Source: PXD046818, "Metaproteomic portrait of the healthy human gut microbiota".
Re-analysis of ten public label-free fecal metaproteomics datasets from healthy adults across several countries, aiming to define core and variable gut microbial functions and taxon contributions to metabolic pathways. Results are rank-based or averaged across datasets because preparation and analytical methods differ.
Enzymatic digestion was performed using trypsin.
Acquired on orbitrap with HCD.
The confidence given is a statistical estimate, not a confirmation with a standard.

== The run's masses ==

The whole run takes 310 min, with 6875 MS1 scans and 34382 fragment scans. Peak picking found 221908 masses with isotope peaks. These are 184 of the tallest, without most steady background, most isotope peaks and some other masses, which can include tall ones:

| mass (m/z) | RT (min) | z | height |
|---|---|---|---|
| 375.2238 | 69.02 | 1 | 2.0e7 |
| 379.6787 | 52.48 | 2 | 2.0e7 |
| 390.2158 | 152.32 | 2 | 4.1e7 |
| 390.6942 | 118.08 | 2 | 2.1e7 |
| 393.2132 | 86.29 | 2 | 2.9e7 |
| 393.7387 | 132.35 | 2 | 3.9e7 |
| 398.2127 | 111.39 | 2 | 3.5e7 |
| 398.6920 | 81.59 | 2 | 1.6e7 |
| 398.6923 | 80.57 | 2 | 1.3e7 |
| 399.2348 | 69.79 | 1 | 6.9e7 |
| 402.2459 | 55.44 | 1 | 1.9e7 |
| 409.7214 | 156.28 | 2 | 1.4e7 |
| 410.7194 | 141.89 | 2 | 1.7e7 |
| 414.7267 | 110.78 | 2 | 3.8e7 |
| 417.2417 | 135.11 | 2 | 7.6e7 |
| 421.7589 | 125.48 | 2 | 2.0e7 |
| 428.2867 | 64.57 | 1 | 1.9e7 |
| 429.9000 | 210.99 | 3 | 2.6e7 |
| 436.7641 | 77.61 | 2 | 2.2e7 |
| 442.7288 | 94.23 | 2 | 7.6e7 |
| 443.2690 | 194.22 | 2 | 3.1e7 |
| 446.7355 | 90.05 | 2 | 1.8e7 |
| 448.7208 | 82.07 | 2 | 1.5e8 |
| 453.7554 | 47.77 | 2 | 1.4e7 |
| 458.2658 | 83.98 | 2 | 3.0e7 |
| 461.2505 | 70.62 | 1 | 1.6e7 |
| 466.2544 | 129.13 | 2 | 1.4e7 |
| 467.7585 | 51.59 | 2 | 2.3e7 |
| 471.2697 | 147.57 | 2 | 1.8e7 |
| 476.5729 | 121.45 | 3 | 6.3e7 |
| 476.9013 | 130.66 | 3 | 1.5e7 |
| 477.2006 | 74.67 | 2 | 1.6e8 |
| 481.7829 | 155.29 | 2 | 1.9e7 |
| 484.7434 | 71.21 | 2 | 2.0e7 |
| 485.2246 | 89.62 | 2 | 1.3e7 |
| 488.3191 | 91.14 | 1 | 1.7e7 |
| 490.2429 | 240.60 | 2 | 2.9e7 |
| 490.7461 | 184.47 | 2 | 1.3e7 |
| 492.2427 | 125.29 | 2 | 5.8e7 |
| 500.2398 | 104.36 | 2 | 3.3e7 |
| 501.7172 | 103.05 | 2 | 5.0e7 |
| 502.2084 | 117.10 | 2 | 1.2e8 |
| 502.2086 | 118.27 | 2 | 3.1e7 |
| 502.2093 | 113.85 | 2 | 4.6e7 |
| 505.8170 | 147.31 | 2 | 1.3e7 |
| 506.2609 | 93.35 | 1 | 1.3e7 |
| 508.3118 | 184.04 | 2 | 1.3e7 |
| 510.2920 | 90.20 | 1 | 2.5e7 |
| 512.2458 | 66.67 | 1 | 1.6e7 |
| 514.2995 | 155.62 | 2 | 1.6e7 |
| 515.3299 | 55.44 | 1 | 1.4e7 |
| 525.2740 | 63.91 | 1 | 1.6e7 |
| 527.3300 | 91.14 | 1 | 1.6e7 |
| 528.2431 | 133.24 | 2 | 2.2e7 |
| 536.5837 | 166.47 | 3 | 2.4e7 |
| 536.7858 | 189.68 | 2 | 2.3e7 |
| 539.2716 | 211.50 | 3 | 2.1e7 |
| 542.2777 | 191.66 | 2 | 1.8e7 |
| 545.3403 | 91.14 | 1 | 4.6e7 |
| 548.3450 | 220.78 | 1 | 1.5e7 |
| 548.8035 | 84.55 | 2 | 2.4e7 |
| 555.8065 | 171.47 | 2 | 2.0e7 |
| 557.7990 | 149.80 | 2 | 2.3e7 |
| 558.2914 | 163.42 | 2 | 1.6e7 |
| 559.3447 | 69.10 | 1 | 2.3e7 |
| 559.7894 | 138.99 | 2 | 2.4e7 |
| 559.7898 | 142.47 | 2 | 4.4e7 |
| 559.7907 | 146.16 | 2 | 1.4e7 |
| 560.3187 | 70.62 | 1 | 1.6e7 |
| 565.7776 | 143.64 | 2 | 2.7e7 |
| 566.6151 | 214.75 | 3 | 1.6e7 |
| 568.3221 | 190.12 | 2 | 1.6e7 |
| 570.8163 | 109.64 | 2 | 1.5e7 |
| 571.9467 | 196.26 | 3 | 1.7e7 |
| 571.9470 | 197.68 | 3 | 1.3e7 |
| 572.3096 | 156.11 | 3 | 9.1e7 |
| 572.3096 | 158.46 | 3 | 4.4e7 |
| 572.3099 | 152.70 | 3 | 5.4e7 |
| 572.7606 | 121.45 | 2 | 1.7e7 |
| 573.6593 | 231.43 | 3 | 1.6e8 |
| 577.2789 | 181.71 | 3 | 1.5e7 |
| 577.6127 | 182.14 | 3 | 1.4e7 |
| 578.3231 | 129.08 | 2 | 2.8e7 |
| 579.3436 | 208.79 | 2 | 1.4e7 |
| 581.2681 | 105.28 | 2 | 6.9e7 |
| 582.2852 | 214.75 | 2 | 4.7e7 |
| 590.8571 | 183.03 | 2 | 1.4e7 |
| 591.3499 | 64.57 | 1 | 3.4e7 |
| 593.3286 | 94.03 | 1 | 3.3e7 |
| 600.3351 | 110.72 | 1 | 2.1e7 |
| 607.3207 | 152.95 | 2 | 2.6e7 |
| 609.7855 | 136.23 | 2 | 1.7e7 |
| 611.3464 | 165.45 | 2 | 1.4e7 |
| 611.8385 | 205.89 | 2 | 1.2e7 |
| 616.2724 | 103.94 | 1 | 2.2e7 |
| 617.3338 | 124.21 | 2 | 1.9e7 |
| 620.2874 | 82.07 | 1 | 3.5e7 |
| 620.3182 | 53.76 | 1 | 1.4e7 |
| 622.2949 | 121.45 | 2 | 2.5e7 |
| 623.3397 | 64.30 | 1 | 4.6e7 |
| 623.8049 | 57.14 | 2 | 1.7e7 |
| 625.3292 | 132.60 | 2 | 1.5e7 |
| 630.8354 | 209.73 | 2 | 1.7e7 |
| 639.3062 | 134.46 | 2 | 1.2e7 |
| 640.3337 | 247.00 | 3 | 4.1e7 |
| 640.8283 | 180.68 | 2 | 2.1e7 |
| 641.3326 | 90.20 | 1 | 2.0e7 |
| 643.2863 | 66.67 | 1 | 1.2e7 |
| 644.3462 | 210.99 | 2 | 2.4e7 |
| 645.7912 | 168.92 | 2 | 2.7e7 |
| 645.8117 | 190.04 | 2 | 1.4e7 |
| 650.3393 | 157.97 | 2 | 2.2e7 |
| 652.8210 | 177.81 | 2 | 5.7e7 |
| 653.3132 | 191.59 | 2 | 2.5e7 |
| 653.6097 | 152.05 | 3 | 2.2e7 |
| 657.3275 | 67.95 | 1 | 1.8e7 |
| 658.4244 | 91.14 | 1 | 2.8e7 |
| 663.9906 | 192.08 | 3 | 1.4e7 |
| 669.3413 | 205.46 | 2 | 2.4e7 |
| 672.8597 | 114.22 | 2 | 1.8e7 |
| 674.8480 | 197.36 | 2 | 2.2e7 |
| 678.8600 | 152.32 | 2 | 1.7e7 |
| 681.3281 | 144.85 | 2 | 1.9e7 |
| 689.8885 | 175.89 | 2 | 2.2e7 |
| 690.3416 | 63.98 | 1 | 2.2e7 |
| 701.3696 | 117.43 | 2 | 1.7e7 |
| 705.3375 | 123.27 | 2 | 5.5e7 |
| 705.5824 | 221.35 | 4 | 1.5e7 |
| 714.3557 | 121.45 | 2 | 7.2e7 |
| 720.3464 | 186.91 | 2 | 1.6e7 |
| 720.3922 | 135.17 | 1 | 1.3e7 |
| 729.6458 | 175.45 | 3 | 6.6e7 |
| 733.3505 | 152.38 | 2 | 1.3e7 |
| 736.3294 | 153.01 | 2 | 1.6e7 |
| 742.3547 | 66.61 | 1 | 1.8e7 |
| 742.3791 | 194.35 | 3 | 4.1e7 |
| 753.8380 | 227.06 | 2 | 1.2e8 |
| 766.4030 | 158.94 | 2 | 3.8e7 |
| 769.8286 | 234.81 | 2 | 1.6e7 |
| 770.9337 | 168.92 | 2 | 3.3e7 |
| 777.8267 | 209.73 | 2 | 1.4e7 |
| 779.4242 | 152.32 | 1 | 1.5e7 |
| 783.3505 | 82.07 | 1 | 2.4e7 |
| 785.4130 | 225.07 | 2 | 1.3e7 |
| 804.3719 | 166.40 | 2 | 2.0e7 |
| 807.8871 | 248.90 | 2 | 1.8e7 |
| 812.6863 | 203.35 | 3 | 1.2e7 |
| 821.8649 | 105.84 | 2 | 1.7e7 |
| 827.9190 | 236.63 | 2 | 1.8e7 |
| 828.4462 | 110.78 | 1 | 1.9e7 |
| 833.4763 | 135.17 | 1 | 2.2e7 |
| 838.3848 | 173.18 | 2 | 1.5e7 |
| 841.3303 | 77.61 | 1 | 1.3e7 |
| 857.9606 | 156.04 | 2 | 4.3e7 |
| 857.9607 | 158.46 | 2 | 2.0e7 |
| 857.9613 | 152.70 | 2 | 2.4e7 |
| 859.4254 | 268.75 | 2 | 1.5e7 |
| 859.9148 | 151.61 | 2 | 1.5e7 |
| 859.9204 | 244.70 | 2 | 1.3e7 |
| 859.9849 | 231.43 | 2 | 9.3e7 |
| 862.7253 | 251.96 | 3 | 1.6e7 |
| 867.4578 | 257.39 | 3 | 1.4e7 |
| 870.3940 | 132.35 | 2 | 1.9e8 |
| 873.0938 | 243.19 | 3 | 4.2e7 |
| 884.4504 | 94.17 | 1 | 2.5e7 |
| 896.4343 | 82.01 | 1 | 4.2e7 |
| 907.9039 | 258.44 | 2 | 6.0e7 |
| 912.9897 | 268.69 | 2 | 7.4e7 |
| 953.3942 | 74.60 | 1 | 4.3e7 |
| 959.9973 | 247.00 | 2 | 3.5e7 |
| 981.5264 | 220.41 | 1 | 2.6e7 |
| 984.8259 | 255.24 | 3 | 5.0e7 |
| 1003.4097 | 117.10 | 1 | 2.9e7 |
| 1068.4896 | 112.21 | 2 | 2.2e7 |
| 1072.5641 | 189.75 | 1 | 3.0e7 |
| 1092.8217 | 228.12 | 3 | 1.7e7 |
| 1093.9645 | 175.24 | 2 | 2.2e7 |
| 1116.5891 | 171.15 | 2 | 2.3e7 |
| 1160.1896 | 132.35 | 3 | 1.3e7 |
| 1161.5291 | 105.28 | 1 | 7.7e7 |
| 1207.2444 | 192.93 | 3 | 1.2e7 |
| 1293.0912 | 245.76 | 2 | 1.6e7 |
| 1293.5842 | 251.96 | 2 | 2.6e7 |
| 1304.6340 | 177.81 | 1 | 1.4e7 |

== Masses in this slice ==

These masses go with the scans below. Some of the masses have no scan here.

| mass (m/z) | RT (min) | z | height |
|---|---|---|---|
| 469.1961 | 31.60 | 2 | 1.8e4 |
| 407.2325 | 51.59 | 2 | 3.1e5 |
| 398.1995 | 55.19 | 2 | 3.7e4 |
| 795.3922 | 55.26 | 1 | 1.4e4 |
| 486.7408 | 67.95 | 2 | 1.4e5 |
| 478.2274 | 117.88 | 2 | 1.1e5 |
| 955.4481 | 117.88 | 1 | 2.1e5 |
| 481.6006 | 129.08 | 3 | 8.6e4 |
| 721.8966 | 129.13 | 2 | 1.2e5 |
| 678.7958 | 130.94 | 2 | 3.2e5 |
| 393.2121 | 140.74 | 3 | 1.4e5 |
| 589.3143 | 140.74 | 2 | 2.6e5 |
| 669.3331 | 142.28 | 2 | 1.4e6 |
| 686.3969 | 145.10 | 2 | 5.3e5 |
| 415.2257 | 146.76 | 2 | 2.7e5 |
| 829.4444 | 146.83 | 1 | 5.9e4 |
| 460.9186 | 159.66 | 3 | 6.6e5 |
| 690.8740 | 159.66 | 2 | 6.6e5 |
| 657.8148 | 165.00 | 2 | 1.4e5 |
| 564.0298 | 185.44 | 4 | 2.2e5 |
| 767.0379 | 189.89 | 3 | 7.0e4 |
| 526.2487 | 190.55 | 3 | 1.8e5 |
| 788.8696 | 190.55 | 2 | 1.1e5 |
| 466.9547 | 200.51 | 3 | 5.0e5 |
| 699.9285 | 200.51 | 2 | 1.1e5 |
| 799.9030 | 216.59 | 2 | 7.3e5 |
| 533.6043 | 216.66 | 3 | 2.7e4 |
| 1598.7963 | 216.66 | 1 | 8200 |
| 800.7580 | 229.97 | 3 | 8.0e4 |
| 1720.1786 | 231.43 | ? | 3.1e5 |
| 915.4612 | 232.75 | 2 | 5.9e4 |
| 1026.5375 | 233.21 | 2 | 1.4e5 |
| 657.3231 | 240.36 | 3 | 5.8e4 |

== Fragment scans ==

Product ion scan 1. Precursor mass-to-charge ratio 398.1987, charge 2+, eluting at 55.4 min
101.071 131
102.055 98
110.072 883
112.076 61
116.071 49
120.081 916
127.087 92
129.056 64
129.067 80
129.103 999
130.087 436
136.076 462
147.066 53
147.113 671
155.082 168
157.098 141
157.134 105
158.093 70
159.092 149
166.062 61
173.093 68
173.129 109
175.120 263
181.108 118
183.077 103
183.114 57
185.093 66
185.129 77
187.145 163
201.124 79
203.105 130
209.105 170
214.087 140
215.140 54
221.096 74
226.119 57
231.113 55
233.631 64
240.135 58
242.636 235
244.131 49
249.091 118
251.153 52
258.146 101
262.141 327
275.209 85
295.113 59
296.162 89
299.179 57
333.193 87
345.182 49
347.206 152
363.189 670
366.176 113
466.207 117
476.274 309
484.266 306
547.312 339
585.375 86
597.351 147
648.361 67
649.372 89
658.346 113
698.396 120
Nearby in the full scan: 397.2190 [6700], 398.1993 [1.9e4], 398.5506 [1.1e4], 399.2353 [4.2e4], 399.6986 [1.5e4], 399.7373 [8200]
Annotated peaks: {"147.113": "y_1", "262.141": "y_2", "363.189": "y_3", "476.274": "y_4", "547.312": "y_5", "648.361": "y_6", "249.091": "b_2", "129.103": "y_1-H2O", "130.087": "y_1-NH3", "244.131": "y_2-H2O", "345.182": "y_3-H2O", "185.093": "b_2-CH4SO", "221.096": "a_2"}
Peptide candidates:
1. M(+15.99)TAITDK, almost certain

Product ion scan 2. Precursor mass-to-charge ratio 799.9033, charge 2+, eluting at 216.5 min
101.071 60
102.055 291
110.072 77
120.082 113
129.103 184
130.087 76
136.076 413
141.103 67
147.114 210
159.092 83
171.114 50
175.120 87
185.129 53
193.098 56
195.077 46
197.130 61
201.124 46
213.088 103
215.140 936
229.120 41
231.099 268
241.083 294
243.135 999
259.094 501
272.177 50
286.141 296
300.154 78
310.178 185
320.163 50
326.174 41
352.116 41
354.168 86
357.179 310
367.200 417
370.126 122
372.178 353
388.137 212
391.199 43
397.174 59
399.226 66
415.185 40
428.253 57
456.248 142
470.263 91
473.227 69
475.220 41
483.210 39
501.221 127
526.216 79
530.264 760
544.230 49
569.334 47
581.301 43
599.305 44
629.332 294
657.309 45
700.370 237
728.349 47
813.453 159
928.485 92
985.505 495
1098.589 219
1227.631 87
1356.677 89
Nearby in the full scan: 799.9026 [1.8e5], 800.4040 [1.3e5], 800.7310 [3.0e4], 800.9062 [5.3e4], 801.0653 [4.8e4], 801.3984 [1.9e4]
Annotated peaks: {"147.114": "y_1", "310.178": "y_2", "367.200": "y_3", "530.264": "y_4", "629.332": "y_5", "700.370": "y_6", "813.453": "y_7", "928.485": "y_8", "985.505": "y_9", "1098.589": "y_10", "1227.631": "y_11", "1356.677": "y_12", "243.135": "b_2", "372.178": "b_3", "501.221": "b_4", "129.103": "y_1-H2O", "130.087": "y_1-NH3", "354.168": "b_3-H2O", "483.210": "b_4-H2O", "215.140": "a_2", "473.227": "a_4", "171.114": "LG internal", "185.129": "LA internal", "201.124": "DL-CO internal", "229.120": "DL internal", "231.099": "EE-CO internal", "241.083": "EE-H2O internal", "259.094": "EE internal", "286.141": "LGD internal", "320.163": "VYG internal", "357.179": "GDLA internal", "370.126": "EEE-H2O internal", "388.137": "EEE internal", "391.199": "AVYG internal", "399.226": "LGDL internal", "415.185": "ELGD internal", "102.055": "imm(E)", "136.076": "imm(Y)"}
Peptide candidates:
1. IEEELGDLAVYGYK, almost certain

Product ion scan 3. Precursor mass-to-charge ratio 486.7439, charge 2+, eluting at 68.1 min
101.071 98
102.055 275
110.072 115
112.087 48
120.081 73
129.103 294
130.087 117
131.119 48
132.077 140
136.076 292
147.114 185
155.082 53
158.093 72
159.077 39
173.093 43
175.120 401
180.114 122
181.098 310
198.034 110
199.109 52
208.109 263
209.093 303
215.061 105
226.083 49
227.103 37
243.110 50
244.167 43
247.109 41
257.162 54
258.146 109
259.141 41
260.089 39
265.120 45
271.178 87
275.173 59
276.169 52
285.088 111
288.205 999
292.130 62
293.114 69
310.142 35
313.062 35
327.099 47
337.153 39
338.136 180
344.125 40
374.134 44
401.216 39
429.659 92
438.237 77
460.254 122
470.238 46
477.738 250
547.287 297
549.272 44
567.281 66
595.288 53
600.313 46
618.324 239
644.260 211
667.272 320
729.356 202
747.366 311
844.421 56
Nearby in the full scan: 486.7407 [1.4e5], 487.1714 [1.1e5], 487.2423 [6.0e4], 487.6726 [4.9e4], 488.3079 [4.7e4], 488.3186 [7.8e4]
Annotated peaks: {"175.120": "y_1", "288.205": "y_2", "460.254": "y_4", "547.287": "y_5", "618.324": "y_6", "747.366": "y_7", "844.421": "y_8", "158.093": "y_1-NH3", "271.178": "y_2-NH3", "600.313": "y_6-H2O", "729.356": "y_7-H2O", "208.109": "b_2-H2O", "209.093": "b_2-NH3", "337.153": "b_3-H2O", "338.136": "b_3-NH3", "667.272": "b_7-H2O", "101.071": "a_1", "477.738": "prec-H2O^2", "159.077": "AS internal", "199.109": "PE-CO internal", "227.103": "PE internal", "260.089": "SGD internal", "102.055": "imm(E)", "112.087": "imm(R-NH3)"}
Peptide candidates:
1. QPEASGDIR, almost certain

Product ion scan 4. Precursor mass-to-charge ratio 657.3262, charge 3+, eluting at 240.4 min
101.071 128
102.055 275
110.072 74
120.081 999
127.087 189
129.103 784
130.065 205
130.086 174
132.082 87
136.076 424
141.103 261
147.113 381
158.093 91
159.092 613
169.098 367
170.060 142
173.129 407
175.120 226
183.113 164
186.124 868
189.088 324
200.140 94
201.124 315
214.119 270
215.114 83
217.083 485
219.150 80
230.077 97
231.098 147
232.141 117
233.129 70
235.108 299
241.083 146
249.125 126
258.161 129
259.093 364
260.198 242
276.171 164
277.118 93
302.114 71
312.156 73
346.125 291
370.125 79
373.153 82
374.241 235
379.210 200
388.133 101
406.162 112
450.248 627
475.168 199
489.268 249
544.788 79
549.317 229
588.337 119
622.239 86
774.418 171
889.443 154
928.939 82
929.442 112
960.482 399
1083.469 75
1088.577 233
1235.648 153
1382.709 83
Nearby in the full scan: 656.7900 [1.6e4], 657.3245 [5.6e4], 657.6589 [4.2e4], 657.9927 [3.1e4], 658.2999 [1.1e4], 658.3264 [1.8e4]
Annotated peaks: {"147.113": "y_1", "260.198": "y_2", "374.241": "y_3", "489.268": "y_4", "588.337": "y_5", "774.418": "y_6", "889.443": "y_7", "960.482": "y_8", "1088.577": "y_9", "544.788": "y_9^2", "1235.648": "y_10", "1382.709": "y_11", "928.939": "y_15^2", "201.124": "b_2", "129.103": "y_1-H2O", "130.086": "y_1-NH3", "183.113": "b_2-H2O", "312.156": "b_3-H2O", "173.129": "a_2", "346.125": "SEE internal", "370.125": "EEE-H2O internal", "373.153": "ADW internal", "388.133": "EEE internal", "406.162": "EEF internal", "475.168": "SEEE internal", "102.055": "imm(E)", "120.081": "imm(F)", "159.092": "imm(W)", "929.442": "y_15^2 isotope"}
Peptide candidates:
1. ISEEEFFKADWVDNLK, almost certain

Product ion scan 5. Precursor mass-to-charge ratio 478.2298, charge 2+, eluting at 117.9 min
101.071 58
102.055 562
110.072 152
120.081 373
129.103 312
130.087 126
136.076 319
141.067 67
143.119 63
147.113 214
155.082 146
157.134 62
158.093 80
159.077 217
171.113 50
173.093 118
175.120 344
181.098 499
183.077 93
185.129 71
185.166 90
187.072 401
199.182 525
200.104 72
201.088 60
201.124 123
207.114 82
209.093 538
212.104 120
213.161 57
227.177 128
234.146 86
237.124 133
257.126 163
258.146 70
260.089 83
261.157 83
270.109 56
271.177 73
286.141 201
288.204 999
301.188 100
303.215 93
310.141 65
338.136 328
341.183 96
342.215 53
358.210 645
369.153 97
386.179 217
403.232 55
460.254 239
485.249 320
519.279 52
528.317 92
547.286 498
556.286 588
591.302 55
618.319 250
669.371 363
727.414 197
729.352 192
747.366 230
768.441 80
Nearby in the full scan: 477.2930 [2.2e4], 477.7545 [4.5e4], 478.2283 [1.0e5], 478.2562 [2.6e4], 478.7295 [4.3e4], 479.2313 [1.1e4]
Against scan 3, the neutral mass is about 17.03 Da lighter. Shared peaks include that scan's y_1, y_2, y_4, y_5, y_6 and y_7.
Annotated peaks: {"175.120": "y_1", "288.204": "y_2", "403.232": "y_3", "460.254": "y_4", "547.286": "y_5", "618.319": "y_6", "747.366": "y_7", "209.093": "b_2", "338.136": "b_3", "158.093": "y_1-NH3", "271.177": "y_2-NH3", "729.352": "y_7-H2O", "181.098": "a_2", "310.141": "a_3", "260.089": "SGD internal", "286.141": "GDI internal", "101.071": "imm(Q)", "102.055": "imm(E)"}
Peptide candidates:
1. (-17.03)-QPEASGDIR, almost certain

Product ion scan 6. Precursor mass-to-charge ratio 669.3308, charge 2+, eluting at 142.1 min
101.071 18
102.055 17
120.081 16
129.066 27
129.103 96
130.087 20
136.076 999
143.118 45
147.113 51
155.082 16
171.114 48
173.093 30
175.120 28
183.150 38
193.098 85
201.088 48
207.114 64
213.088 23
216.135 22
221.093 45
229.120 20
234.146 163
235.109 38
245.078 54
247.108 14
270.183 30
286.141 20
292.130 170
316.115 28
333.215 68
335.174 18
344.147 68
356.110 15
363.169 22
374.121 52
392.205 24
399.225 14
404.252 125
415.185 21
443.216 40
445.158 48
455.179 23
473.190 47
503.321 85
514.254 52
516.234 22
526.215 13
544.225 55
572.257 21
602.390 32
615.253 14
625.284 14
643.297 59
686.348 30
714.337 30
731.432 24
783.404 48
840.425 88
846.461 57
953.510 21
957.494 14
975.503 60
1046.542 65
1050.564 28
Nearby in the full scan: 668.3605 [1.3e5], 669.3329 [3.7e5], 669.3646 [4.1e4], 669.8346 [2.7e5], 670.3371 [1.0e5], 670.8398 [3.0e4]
Annotated peaks: {"147.113": "y_1", "234.146": "y_2", "333.215": "y_3", "404.252": "y_4", "503.321": "y_5", "602.390": "y_6", "731.432": "y_7", "846.461": "y_8", "975.503": "y_9", "1046.542": "y_10", "129.066": "b_2", "292.130": "b_3", "363.169": "b_4", "129.103": "y_1-H2O", "130.087": "y_1-NH3", "216.135": "y_2-H2O", "957.494": "y_9-H2O", "101.071": "a_2", "335.174": "a_4", "143.118": "VA-CO internal", "171.114": "VA internal", "173.093": "AE-CO internal", "193.098": "GY-CO internal", "201.088": "AE internal", "207.114": "YA-CO internal", "221.093": "GY internal", "229.120": "EV internal", "235.109": "YA internal", "245.078": "ED internal", "270.183": "VVA internal", "316.115": "AED internal", "344.147": "DEV internal", "356.110": "EDE-H2O internal", "374.121": "EDE internal", "399.225": "EVVA internal", "443.216": "DEVV internal", "445.158": "AEDE internal", "473.190": "EDEV internal", "102.055": "imm(E)", "136.076": "imm(Y)"}
Peptide candidates:
1. AGYAEDEVVAVSK, almost certain

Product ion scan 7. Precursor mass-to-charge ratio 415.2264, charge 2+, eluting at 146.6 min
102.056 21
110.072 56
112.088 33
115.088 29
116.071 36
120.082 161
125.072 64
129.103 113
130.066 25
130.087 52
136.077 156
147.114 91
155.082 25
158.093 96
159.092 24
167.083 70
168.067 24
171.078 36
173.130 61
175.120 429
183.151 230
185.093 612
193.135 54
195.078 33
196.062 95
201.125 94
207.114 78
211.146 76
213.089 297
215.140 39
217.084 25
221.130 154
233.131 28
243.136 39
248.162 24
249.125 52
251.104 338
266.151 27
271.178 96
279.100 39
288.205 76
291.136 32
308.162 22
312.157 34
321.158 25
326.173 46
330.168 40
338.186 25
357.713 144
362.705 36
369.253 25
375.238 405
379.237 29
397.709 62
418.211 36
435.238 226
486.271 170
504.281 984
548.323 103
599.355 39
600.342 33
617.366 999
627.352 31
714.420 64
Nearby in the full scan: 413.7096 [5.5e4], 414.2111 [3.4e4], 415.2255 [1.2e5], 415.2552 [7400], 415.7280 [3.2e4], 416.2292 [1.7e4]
Annotated peaks: {"175.120": "y_1", "288.205": "y_2", "375.238": "y_3", "504.281": "y_4", "617.366": "y_5", "714.420": "y_6", "357.713": "y_6^2", "213.089": "b_2", "326.173": "b_3", "158.093": "y_1-NH3", "271.178": "y_2-NH3", "486.271": "y_4-H2O", "599.355": "y_5-H2O", "600.342": "y_5-NH3", "195.078": "b_2-H2O", "308.162": "b_3-H2O", "185.093": "a_2", "173.130": "SL-CO internal", "183.151": "PL-CO internal", "201.125": "SL internal", "211.146": "PL internal", "215.140": "LE-CO internal", "217.084": "ES internal", "243.136": "LE internal", "312.157": "LES-H2O internal", "330.168": "LES internal", "102.056": "imm(E)", "112.088": "imm(R-NH3)"}
Peptide candidates:
1. DPLESLR, almost certain

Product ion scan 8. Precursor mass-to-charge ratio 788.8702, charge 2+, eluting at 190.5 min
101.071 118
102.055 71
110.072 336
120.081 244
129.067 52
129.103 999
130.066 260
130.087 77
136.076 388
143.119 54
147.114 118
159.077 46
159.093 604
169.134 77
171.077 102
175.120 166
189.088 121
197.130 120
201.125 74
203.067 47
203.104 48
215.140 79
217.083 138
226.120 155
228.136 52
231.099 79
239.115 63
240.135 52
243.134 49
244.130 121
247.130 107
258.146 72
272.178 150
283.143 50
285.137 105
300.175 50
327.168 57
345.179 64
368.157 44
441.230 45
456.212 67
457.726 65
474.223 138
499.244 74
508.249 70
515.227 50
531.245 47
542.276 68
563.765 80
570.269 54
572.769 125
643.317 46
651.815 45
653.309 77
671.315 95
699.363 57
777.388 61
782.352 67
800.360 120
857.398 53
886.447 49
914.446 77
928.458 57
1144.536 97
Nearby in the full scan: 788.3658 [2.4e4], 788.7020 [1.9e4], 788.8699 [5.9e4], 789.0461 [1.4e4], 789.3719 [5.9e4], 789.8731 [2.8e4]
Annotated peaks: {"247.130": "y_2", "800.360": "y_6", "217.083": "b_2", "345.179": "b_3", "474.223": "b_4", "531.245": "b_5", "777.388": "b_7", "914.446": "b_8", "457.726": "b_8^2", "508.249": "b_9^2", "1144.536": "b_10", "572.769": "b_10^2", "782.352": "y_6-H2O", "327.168": "b_3-H2O", "456.212": "b_4-H2O", "499.244": "b_9-H2O^2", "563.765": "b_10-H2O^2", "189.088": "a_2", "886.447": "a_8", "368.157": "HTE internal", "441.230": "GVFH internal", "515.227": "FHTE internal", "102.055": "imm(E)", "110.072": "imm(H)", "120.081": "imm(F)", "159.093": "imm(W)"}
Peptide candidates:
1. TDKEGVFHTEWLD, almost certain

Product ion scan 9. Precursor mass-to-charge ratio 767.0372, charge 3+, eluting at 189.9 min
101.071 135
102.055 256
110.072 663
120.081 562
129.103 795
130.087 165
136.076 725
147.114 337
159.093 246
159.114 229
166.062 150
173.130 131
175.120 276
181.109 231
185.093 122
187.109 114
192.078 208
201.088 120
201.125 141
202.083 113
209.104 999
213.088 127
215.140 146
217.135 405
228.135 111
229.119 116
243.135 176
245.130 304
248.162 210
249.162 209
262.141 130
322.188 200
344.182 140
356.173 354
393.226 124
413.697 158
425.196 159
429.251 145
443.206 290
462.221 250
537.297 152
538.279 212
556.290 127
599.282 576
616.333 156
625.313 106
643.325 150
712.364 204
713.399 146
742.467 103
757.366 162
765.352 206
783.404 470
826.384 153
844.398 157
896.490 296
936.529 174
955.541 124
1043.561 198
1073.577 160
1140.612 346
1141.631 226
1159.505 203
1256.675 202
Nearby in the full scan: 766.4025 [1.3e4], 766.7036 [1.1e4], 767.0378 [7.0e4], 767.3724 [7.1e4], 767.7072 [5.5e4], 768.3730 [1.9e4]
Annotated peaks: {"147.114": "y_1", "262.141": "y_2", "462.221": "y_4", "599.282": "y_5", "712.364": "y_6", "783.404": "y_7", "896.490": "y_8", "1043.561": "y_9", "1140.612": "y_10", "209.104": "b_2", "356.173": "b_3", "443.206": "b_4", "556.290": "b_5", "643.325": "b_6", "757.366": "b_7", "844.398": "b_8", "1159.505": "b_11", "129.103": "y_1-H2O", "130.087": "y_1-NH3", "425.196": "b_4-H2O", "538.279": "b_5-H2O", "625.313": "b_6-H2O", "826.384": "b_8-H2O", "413.697": "b_8-H2O^2", "181.109": "a_2", "173.130": "SI-CO internal", "185.093": "DP-CO internal", "201.088": "AE internal", "201.125": "SI internal", "202.083": "SN internal", "213.088": "DP internal", "217.135": "PF-CO internal", "245.130": "PF internal", "322.188": "AIH internal", "393.226": "AIHA internal", "429.251": "PFIA internal", "102.055": "imm(E)", "110.072": "imm(H)", "120.081": "imm(F)"}
Peptide candidates:
1. AHFSISNSAEDPFIAIHAES(+27.99)K, highly likely

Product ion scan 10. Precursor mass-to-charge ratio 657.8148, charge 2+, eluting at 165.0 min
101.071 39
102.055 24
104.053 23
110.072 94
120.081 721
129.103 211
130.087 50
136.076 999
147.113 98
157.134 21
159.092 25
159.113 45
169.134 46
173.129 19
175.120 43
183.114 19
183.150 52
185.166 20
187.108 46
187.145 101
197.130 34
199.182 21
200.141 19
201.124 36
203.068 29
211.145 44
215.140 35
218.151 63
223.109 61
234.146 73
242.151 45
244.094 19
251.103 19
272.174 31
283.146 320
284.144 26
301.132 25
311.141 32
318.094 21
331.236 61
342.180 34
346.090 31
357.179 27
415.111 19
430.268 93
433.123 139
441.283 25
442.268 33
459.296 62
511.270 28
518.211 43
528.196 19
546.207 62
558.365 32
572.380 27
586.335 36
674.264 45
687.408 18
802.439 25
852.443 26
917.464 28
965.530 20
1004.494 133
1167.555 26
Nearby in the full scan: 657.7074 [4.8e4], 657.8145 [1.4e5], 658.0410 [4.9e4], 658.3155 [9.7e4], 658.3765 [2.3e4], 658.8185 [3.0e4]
Annotated peaks: {"147.113": "y_1", "218.151": "y_2", "331.236": "y_3", "459.296": "y_4", "572.380": "y_5", "687.408": "y_6", "802.439": "y_7", "917.464": "y_8", "1004.494": "y_9", "1167.555": "y_10", "311.141": "b_2", "129.103": "y_1-H2O", "130.087": "y_1-NH3", "200.141": "y_2-H2O", "201.124": "y_2-NH3", "441.283": "y_4-H2O", "442.268": "y_4-NH3", "283.146": "a_2", "203.068": "SD internal", "223.109": "YS-CO internal", "242.151": "IQ internal", "251.103": "YS internal", "318.094": "SDD internal", "346.090": "DDD internal", "357.179": "DIQ internal", "433.123": "SDDD internal", "101.071": "imm(Q)", "120.081": "imm(F)", "136.076": "imm(Y)"}
Peptide candidates:
1. FYSDDDIQLAK, almost certain

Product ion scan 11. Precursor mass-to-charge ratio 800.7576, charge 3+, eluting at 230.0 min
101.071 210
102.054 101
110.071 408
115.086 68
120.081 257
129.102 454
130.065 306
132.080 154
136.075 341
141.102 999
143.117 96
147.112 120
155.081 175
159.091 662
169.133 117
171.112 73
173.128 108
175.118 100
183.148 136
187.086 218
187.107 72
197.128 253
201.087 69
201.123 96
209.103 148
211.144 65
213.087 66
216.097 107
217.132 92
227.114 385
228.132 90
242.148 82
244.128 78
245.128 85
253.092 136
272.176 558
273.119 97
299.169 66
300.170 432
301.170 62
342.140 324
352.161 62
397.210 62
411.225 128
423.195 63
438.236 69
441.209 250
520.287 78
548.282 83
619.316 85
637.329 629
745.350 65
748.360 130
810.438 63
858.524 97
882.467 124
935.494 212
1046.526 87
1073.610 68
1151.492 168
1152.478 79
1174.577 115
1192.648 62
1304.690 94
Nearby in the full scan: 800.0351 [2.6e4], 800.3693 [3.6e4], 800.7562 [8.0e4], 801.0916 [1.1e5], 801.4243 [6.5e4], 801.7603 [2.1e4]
Annotated peaks: {"227.114": "y_2", "342.140": "y_3", "441.209": "y_4", "637.329": "y_6", "935.494": "y_9", "1304.690": "y_12", "300.170": "b_2", "882.467": "b_16^2", "209.103": "y_2-H2O", "423.195": "y_4-H2O", "619.316": "y_6-H2O", "748.360": "y_7-NH3", "1046.526": "y_10-NH3", "1174.577": "y_11-NH3", "272.176": "a_2", "143.117": "GL-CO internal", "155.081": "GP internal", "169.133": "PV-CO internal", "171.112": "GL internal", "183.148": "PI-CO internal", "197.128": "PV internal", "211.144": "PI internal", "216.097": "TN internal", "242.148": "LQ internal", "244.128": "DK internal", "253.092": "DH internal", "273.119": "TNG internal", "299.169": "QGL internal", "352.161": "VDH internal", "397.210": "PIAD internal", "411.225": "PVVD internal", "548.282": "PVVDH internal", "101.071": "imm(Q)", "110.071": "imm(H)", "159.091": "imm(W)"}
Peptide candidates:
1. LWTNGPIADKLQQGLQPVVDHA, highly likely

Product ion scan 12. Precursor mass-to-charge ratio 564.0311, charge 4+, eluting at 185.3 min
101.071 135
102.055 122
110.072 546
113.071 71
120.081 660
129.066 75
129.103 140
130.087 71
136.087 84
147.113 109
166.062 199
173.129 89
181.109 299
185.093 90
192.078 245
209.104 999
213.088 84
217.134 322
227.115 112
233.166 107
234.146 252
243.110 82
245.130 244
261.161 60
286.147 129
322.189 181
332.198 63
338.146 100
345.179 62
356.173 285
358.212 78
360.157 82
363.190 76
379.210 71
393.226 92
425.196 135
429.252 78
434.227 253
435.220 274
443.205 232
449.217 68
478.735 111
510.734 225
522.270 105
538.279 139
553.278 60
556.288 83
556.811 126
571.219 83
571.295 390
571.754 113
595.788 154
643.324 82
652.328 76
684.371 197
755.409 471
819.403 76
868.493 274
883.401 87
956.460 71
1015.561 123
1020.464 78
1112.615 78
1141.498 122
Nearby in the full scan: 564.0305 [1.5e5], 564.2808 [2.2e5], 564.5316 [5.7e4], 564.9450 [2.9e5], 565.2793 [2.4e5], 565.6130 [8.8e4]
Relative to scan 9, this peptide measures about 45.99 Da lighter. The peaks in common include scan 9's b_2, b_3, b_4, b_5, b_6 and y_1.
Annotated peaks: {"147.113": "y_1", "234.146": "y_2", "363.190": "y_3", "434.227": "y_4", "286.147": "y_5^2", "684.371": "y_6", "755.409": "y_7", "868.493": "y_8", "1015.561": "y_9", "1112.615": "y_10", "556.811": "y_10^2", "209.104": "b_2", "356.173": "b_3", "443.205": "b_4", "556.288": "b_5", "643.324": "b_6", "449.217": "b_9^2", "1141.498": "b_11", "129.103": "y_1-H2O", "130.087": "y_1-NH3", "345.179": "y_3-H2O", "553.278": "y_5-H2O", "425.196": "b_4-H2O", "538.279": "b_5-H2O", "181.109": "a_2", "185.093": "DP-CO internal", "213.088": "DP internal", "217.134": "PF-CO internal", "233.166": "FI-CO internal", "245.130": "PF internal", "261.161": "FI internal", "322.189": "AIH internal", "332.198": "FIA internal", "338.146": "HAE internal", "358.212": "PFI internal", "360.157": "DPF internal", "393.226": "AIHA internal", "429.252": "PFIA internal", "102.055": "imm(E)", "110.072": "imm(H)", "120.081": "imm(F)"}
Peptide candidates:
1. AHFSISNS(-18.01)AEDPFIAIHAESK, more likely than not
2. AHFSISNSAE(-18.01)DPFIAIHAESK, less likely
3. AHFSIS(-18.01)NSAEDPFIAIHAESK, less likely
Localization is not certain.

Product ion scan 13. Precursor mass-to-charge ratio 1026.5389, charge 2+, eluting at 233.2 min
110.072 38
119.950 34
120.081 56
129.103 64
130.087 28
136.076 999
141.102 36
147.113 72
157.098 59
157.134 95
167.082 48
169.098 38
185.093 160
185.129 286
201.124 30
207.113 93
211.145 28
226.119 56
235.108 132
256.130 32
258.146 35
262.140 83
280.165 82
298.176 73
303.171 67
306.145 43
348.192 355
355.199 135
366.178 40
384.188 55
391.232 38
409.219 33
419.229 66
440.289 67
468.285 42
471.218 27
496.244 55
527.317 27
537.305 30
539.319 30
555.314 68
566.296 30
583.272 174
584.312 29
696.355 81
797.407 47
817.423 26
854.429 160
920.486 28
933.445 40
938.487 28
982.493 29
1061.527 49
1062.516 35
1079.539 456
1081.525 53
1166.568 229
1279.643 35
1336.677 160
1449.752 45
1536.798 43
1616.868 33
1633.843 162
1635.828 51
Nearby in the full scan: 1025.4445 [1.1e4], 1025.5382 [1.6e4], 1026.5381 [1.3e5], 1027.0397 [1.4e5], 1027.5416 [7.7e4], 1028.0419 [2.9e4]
Annotated peaks: {"147.113": "y_1", "262.140": "y_2", "496.244": "y_4", "583.272": "y_5", "696.355": "y_6", "797.407": "y_7", "854.429": "y_8", "982.493": "y_9", "1079.539": "y_10", "1166.568": "y_11", "1279.643": "y_12", "1336.677": "y_13", "1449.752": "y_14", "1536.798": "y_15", "1633.843": "y_16", "817.423": "y_16^2", "185.129": "b_2", "348.192": "b_3", "419.229": "b_4", "129.103": "y_1-H2O", "130.087": "y_1-NH3", "1061.527": "y_10-H2O", "1062.516": "y_10-NH3", "157.134": "a_2", "391.232": "a_4", "141.102": "AP-CO internal", "157.098": "PS-CO internal", "167.082": "PS-H2O internal", "169.098": "AP internal", "185.093": "PS internal", "201.124": "SI internal", "207.113": "AY-CO internal", "226.119": "PQ internal", "235.108": "AY internal", "256.130": "APS internal", "258.146": "SIG internal", "280.165": "PSI-H2O internal", "298.176": "PSI internal", "306.145": "AYA internal", "355.199": "PSIG internal", "384.188": "PQGT internal", "468.285": "PSIGL internal", "555.314": "PSIGLS internal", "120.081": "imm(F)", "136.076": "imm(Y)"}
Peptide candidates:
1. LAYAPSIGLSPQGTISSFDK, almost certain

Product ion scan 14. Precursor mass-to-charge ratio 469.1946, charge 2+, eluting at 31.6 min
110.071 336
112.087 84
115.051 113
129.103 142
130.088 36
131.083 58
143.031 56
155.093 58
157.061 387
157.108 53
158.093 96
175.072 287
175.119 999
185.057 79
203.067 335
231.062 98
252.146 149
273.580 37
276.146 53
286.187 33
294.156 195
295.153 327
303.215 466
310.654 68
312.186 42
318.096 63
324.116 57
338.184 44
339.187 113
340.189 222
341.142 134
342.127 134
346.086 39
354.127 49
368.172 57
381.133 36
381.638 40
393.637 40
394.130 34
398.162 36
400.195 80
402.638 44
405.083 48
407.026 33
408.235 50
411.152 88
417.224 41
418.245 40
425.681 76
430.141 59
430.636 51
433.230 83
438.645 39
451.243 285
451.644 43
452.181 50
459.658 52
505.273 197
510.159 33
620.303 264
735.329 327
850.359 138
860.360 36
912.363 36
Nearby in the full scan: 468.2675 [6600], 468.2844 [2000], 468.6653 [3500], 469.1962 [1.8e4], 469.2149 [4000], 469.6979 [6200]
Annotated peaks: {"175.119": "y_1", "303.215": "y_2", "418.245": "y_3", "505.273": "y_4", "620.303": "y_5", "310.654": "y_5^2", "735.329": "y_6", "368.172": "y_6^2", "850.359": "y_7", "425.681": "y_7^2", "203.067": "b_2", "318.096": "b_3", "157.108": "y_1-H2O", "158.093": "y_1-NH3", "286.187": "y_2-NH3", "185.057": "b_2-H2O", "175.072": "a_2", "231.062": "DD internal", "346.086": "DDD internal", "112.087": "imm(R-NH3)"}
Peptide candidates:
1. SDDDSDKR, almost certain

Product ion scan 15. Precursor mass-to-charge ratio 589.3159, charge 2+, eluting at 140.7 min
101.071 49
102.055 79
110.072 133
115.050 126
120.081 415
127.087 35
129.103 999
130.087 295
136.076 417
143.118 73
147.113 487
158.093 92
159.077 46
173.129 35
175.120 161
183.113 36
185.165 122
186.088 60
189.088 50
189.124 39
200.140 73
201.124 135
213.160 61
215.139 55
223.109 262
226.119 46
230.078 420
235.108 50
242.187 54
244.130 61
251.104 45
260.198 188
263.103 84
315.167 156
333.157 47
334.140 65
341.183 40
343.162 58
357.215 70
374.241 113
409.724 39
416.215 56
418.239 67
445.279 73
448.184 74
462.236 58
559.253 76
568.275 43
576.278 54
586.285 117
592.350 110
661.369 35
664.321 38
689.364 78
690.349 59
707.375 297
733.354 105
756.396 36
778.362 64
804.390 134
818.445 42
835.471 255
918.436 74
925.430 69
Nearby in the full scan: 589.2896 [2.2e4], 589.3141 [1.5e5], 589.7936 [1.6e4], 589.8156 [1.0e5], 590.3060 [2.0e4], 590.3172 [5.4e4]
Annotated peaks: {"147.113": "y_1", "260.198": "y_2", "374.241": "y_3", "445.279": "y_4", "592.350": "y_5", "707.375": "y_6", "835.471": "y_7", "418.239": "y_7^2", "115.050": "b_2", "230.078": "b_3", "343.162": "b_4", "586.285": "b_6", "733.354": "b_7", "804.390": "b_8", "918.436": "b_9", "129.103": "y_1-H2O", "130.087": "y_1-NH3", "242.187": "y_2-H2O", "357.215": "y_3-NH3", "689.364": "y_6-H2O", "690.349": "y_6-NH3", "818.445": "y_7-NH3", "409.724": "y_7-NH3^2", "568.275": "b_6-H2O", "315.167": "a_4", "158.093": "AN-CO internal", "186.088": "AN internal", "235.108": "DF-CO internal", "244.130": "KD internal", "263.103": "DF internal", "333.157": "FAN internal", "334.140": "DFA internal", "448.184": "DFAN internal", "462.236": "KDFA internal", "120.081": "imm(F)"}
Peptide candidates:
1. GGDIKDFANLK, almost certain

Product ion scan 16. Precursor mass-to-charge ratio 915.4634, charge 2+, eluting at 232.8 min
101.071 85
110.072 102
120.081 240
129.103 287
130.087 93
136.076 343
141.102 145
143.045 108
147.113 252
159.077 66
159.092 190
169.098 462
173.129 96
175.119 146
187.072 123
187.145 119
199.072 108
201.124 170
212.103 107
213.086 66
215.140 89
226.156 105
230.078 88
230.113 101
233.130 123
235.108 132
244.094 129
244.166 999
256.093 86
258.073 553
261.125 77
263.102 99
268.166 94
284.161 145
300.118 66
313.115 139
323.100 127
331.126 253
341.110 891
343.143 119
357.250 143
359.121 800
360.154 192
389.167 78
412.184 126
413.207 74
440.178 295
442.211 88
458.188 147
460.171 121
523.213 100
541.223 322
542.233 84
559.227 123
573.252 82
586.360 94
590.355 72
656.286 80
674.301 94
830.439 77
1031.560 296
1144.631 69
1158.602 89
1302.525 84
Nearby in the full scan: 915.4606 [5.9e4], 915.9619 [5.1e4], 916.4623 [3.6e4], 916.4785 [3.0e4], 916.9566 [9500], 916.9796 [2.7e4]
Annotated peaks: {"147.113": "y_1", "244.166": "y_2", "357.250": "y_3", "586.360": "y_5", "1158.602": "y_10", "143.045": "b_2", "258.073": "b_3", "359.121": "b_4", "458.188": "b_5", "129.103": "y_1-H2O", "130.087": "y_1-NH3", "226.156": "y_2-H2O", "341.110": "b_4-H2O", "440.178": "b_5-H2O", "541.223": "b_6-H2O", "230.078": "a_3", "331.126": "a_4", "173.129": "TV-CO internal", "187.145": "TL-CO internal", "201.124": "TV internal", "212.103": "TQ-H2O internal", "215.140": "TL internal", "230.113": "TQ internal", "244.094": "NE internal", "460.171": "NETD internal", "101.071": "imm(Q)"}
Peptide candidates:
1. (+27.99)-GGDTVTLNETDLTQIPK, highly likely

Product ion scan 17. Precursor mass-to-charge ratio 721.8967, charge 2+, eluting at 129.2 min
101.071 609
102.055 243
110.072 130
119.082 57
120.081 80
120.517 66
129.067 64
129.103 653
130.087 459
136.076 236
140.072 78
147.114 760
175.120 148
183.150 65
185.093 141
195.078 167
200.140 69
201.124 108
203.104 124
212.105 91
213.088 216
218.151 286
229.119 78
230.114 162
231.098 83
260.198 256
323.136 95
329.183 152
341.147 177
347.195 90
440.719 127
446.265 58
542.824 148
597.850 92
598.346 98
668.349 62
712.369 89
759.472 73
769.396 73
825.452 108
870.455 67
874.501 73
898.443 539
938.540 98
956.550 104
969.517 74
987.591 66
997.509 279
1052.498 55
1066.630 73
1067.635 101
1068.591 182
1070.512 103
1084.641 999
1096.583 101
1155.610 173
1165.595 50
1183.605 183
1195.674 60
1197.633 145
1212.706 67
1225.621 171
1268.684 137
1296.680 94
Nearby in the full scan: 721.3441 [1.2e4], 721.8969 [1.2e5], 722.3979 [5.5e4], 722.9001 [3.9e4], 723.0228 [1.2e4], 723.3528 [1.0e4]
Annotated peaks: {"147.114": "y_1", "260.198": "y_2", "759.472": "y_6", "874.501": "y_7", "987.591": "y_8", "1084.641": "y_9", "542.824": "y_9^2", "1212.706": "y_10", "231.098": "b_2", "1070.512": "b_9", "1183.605": "b_10", "1296.680": "b_11", "129.103": "y_1-H2O", "130.087": "y_1-NH3", "1066.630": "y_9-H2O", "1195.674": "y_10-NH3", "597.850": "y_10-H2O^2", "598.346": "y_10-NH3^2", "213.088": "b_2-H2O", "341.147": "b_3-H2O", "1052.498": "b_9-H2O", "1165.595": "b_10-H2O", "102.055": "a_1", "203.104": "a_2", "1155.610": "a_10", "1268.684": "a_11", "201.124": "ID-CO internal", "212.105": "TQ-H2O internal", "229.119": "ID internal", "230.114": "TQ internal", "712.369": "PIDRET internal", "101.071": "imm(Q)"}
Peptide candidates:
1. ETQPIDRETLLK, almost certain

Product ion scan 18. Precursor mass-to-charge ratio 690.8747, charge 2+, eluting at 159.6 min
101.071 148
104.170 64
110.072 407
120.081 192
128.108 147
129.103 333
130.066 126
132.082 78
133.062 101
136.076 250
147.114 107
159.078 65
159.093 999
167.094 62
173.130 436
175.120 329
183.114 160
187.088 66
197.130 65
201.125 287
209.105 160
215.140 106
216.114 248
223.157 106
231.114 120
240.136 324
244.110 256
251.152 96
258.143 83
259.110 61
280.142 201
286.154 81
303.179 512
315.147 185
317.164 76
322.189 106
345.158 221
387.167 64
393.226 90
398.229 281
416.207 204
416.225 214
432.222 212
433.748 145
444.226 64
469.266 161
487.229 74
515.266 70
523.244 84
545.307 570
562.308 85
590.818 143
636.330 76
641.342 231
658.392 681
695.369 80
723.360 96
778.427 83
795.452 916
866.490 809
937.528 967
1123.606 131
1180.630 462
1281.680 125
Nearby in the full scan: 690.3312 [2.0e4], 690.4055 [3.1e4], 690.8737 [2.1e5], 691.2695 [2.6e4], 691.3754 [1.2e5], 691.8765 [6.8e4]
Annotated peaks: {"175.120": "y_1", "303.179": "y_2", "432.222": "y_3", "545.307": "y_4", "658.392": "y_5", "795.452": "y_6", "398.229": "y_6^2", "866.490": "y_7", "433.748": "y_7^2", "937.528": "y_8", "469.266": "y_8^2", "1123.606": "y_9", "562.308": "y_9^2", "1180.630": "y_10", "590.818": "y_10^2", "1281.680": "y_11", "641.342": "y_11^2", "201.125": "b_2", "444.226": "b_4", "515.266": "b_5", "723.360": "b_7", "286.154": "y_2-NH3", "778.427": "y_6-NH3", "183.114": "b_2-H2O", "240.136": "b_3-H2O", "173.130": "a_2", "695.369": "a_7", "159.078": "TG internal", "209.105": "AH internal", "216.114": "GW-CO internal", "223.157": "HI-CO internal", "244.110": "GW internal", "251.152": "HI internal", "280.142": "AAH internal", "315.147": "GWA internal", "322.189": "AHI internal", "345.158": "TGW internal", "393.226": "AAHI internal", "101.071": "imm(Q)", "110.072": "imm(H)", "159.093": "imm(W)"}
Peptide candidates:
1. VTGWAAHIIEQR, almost certain

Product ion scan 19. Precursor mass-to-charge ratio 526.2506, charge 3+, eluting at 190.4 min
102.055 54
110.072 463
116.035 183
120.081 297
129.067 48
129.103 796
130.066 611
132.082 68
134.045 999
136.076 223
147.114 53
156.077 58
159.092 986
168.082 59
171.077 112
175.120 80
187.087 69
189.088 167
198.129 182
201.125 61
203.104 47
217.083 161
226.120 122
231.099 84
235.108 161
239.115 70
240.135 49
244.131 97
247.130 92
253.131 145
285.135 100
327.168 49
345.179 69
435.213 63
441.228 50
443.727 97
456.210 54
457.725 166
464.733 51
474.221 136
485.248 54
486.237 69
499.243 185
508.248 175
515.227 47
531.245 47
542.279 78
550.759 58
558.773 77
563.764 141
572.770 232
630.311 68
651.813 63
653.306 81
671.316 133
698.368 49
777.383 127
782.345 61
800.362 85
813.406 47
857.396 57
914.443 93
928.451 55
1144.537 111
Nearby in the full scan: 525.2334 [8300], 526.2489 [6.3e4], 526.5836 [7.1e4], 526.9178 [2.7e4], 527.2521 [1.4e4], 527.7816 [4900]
The same neutral mass as scan 8, at another charge and at about the same time. Recurring here: scan 8's b_7, b_8, b_8^2, b_9^2, b_10, b_10^2, y_2 and y_6.
Annotated peaks: {"134.045": "y_1", "247.130": "y_2", "800.362": "y_6", "217.083": "b_2", "345.179": "b_3", "474.221": "b_4", "531.245": "b_5", "630.311": "b_6", "777.383": "b_7", "914.443": "b_8", "457.725": "b_8^2", "508.248": "b_9^2", "1144.537": "b_10", "572.770": "b_10^2", "116.035": "y_1-H2O", "782.345": "y_6-H2O", "327.168": "b_3-H2O", "456.210": "b_4-H2O", "499.243": "b_9-H2O^2", "563.764": "b_10-H2O^2", "189.088": "a_2", "203.104": "TE-CO internal", "231.099": "TE internal", "239.115": "HT internal", "244.131": "DK internal", "285.135": "FH internal", "441.228": "GVFH internal", "515.227": "FHTE internal", "102.055": "imm(E)", "110.072": "imm(H)", "120.081": "imm(F)", "159.092": "imm(W)"}
Peptide candidates:
1. TDKEGVFHTEWLD, almost certain

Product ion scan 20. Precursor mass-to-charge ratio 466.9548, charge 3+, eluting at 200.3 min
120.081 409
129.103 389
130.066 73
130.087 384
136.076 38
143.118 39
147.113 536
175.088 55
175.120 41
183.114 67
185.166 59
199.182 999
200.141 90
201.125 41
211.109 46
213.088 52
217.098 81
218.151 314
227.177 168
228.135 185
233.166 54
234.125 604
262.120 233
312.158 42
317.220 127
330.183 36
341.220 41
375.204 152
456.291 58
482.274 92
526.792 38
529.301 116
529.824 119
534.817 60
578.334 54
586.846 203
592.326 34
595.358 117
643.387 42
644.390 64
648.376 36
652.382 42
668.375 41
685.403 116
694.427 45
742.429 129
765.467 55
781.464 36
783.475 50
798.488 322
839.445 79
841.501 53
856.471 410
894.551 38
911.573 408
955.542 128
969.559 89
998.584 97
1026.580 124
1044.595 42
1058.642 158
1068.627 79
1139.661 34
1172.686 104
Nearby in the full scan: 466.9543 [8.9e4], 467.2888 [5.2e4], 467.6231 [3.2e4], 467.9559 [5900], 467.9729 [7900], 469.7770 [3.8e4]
Annotated peaks: {"147.113": "y_1", "218.151": "y_2", "317.220": "y_3", "529.301": "y_5", "685.403": "y_6", "798.488": "y_7", "911.573": "y_8", "456.291": "y_8^2", "1058.642": "y_9", "529.824": "y_9^2", "1172.686": "y_10", "586.846": "y_10^2", "643.387": "y_11^2", "227.177": "b_2", "341.220": "b_3", "129.103": "y_1-H2O", "130.087": "y_1-NH3", "200.141": "y_2-H2O", "201.125": "y_2-NH3", "668.375": "y_6-NH3", "781.464": "y_7-NH3", "894.551": "y_8-NH3", "578.334": "y_10-NH3^2", "199.182": "a_2", "213.088": "PD internal", "228.135": "IN internal", "234.125": "NF-CO internal", "262.120": "NF internal", "312.158": "PDV internal", "375.204": "INF internal", "482.274": "LRPD internal", "120.081": "imm(F)"}
Peptide candidates:
1. LINFLLRPDVAK, almost certain

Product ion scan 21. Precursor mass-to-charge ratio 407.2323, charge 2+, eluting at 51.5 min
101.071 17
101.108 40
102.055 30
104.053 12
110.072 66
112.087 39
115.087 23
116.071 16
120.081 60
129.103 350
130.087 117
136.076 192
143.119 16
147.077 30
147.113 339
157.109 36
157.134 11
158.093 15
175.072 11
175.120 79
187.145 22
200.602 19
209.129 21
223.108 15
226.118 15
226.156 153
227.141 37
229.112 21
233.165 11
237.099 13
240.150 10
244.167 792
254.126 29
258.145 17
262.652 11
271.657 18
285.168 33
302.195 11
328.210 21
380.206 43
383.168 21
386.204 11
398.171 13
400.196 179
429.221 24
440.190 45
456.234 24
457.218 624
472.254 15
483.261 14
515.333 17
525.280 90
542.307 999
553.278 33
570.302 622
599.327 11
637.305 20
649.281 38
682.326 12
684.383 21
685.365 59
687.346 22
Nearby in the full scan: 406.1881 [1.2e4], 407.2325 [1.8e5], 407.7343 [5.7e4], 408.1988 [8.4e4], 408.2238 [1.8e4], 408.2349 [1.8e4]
Annotated peaks: {"147.113": "y_1", "244.167": "y_2", "285.168": "b_2", "400.196": "b_3", "457.218": "b_4", "229.112": "b_4^2", "570.302": "b_5", "129.103": "y_1-H2O", "130.087": "y_1-NH3", "226.156": "y_2-H2O", "227.141": "y_2-NH3", "383.168": "b_3-NH3", "440.190": "b_4-NH3", "553.278": "b_5-NH3", "429.221": "a_4", "542.307": "a_5", "101.071": "imm(Q)", "101.108": "imm(K)", "112.087": "imm(R-NH3)"}
Peptide candidates:
1. RQDGIPK, almost certain

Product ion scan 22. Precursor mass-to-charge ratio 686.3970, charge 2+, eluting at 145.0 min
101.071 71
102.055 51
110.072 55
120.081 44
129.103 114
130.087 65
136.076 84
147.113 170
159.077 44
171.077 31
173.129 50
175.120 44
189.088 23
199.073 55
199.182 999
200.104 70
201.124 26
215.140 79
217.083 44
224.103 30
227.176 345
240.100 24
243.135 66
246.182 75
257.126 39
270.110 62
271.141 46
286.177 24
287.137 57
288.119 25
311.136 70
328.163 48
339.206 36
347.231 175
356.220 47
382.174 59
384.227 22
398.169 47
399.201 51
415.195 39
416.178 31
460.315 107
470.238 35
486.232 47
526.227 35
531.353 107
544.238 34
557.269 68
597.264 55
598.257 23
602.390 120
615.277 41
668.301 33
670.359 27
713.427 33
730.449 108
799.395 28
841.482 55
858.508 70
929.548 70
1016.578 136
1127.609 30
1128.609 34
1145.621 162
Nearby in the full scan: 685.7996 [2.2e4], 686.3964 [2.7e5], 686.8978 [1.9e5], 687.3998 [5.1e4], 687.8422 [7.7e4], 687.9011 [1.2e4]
Annotated peaks: {"147.113": "y_1", "246.182": "y_2", "347.231": "y_3", "460.315": "y_4", "531.353": "y_5", "602.390": "y_6", "730.449": "y_7", "858.508": "y_8", "929.548": "y_9", "1016.578": "y_10", "1145.621": "y_11", "227.176": "b_2", "356.220": "b_3", "129.103": "y_1-H2O", "130.087": "y_1-NH3", "713.427": "y_7-NH3", "841.482": "y_8-NH3", "1127.609": "y_11-H2O", "199.182": "a_2", "159.077": "SA internal", "173.129": "TV-CO internal", "189.088": "ES-CO internal", "199.073": "ES-H2O internal", "200.104": "AQ internal", "201.124": "TV internal", "215.140": "IT internal", "217.083": "ES internal", "243.135": "IE internal", "257.126": "QQ internal", "270.110": "ESA-H2O internal", "271.141": "QAA internal", "286.177": "AIT internal", "287.137": "SAQ internal", "288.119": "ESA internal", "328.163": "AQQ internal", "384.227": "QAAI internal", "399.201": "AQQA internal", "415.195": "SAQQ internal", "416.178": "ESAQ internal", "101.071": "imm(Q)", "102.055": "imm(E)", "1128.609": "y_11-H2O isotope"}
Peptide candidates:
1. LIESAQQAAITVK, almost certain

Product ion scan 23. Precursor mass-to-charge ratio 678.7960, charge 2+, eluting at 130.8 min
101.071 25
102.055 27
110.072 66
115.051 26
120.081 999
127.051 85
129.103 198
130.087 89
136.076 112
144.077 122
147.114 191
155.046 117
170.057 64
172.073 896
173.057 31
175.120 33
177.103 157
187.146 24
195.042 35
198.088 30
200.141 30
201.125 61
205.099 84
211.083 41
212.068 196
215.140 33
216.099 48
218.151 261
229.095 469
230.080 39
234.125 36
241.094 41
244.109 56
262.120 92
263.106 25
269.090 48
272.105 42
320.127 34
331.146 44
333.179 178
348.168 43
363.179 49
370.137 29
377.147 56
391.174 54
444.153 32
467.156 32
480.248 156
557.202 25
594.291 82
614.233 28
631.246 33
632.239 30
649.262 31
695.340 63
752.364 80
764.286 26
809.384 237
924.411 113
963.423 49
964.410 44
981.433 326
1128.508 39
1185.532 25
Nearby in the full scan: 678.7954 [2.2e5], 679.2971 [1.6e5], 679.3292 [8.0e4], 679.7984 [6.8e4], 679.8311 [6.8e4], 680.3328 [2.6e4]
Annotated peaks: {"147.114": "y_1", "218.151": "y_2", "333.179": "y_3", "480.248": "y_4", "594.291": "y_5", "695.340": "y_6", "752.364": "y_7", "809.384": "y_8", "924.411": "y_9", "981.433": "y_10", "1128.508": "y_11", "1185.532": "y_12", "172.073": "b_2", "229.095": "b_3", "129.103": "y_1-H2O", "130.087": "y_1-NH3", "200.141": "y_2-H2O", "201.125": "y_2-NH3", "963.423": "y_10-H2O", "964.410": "y_10-NH3", "155.046": "b_2-NH3", "211.083": "b_3-H2O", "212.068": "b_3-NH3", "144.077": "a_2", "115.051": "GG internal", "173.057": "GN(+0.98) internal", "177.103": "GF-CO internal", "198.088": "TN-H2O internal", "205.099": "GF internal", "216.099": "TN internal", "230.080": "GN(+0.98)G internal", "234.125": "NF-CO internal", "262.120": "NF internal", "263.106": "FD internal", "320.127": "FGN(+0.98) internal", "377.147": "NFD internal", "120.081": "imm(F)"}
Peptide candidates:
1. NGGFGN(+0.98)GGTNFDAK, almost certain

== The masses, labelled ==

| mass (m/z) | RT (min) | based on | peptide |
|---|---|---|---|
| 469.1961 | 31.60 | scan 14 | SDDDSDKR |
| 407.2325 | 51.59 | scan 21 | RQDGIPK |
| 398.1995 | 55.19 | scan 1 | M(+15.99)TAITDK |
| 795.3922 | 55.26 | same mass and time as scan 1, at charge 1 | M(+15.99)TAITDK |
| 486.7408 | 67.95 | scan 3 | QPEASGDIR |
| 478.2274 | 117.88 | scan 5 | (-17.03)-QPEASGDIR |
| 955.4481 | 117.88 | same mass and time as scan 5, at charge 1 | (-17.03)-QPEASGDIR |
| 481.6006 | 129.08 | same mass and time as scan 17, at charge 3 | ETQPIDRETLLK |
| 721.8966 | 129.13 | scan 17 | ETQPIDRETLLK |
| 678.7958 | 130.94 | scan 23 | NGGFGN(+0.98)GGTNFDAK |
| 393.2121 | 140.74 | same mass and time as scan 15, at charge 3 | GGDIKDFANLK |
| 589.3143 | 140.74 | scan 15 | GGDIKDFANLK |
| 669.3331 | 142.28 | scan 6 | AGYAEDEVVAVSK |
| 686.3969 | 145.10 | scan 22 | LIESAQQAAITVK |
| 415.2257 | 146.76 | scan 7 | DPLESLR |
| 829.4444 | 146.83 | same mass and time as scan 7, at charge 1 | DPLESLR |
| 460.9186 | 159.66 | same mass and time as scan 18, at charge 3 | VTGWAAHIIEQR |
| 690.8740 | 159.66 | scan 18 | VTGWAAHIIEQR |
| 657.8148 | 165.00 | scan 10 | FYSDDDIQLAK |
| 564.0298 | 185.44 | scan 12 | AHFSISNS(-18.01)AEDPFIAIHAESK (site uncertain) |
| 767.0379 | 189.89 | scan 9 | AHFSISNSAEDPFIAIHAES(+27.99)K |
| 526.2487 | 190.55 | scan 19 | TDKEGVFHTEWLD |
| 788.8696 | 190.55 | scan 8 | TDKEGVFHTEWLD |
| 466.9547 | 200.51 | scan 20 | LINFLLRPDVAK |
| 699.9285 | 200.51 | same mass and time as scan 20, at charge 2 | LINFLLRPDVAK |
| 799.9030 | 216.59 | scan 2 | IEEELGDLAVYGYK |
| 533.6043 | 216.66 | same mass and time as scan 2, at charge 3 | IEEELGDLAVYGYK |
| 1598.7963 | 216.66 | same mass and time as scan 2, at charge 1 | IEEELGDLAVYGYK |
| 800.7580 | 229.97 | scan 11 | LWTNGPIADKLQQGLQPVVDHA |
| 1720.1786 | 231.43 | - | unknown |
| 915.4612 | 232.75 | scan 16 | (+27.99)-GGDTVTLNETDLTQIPK |
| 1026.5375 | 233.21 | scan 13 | LAYAPSIGLSPQGTISSFDK |
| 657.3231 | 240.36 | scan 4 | ISEEEFFKADWVDNLK |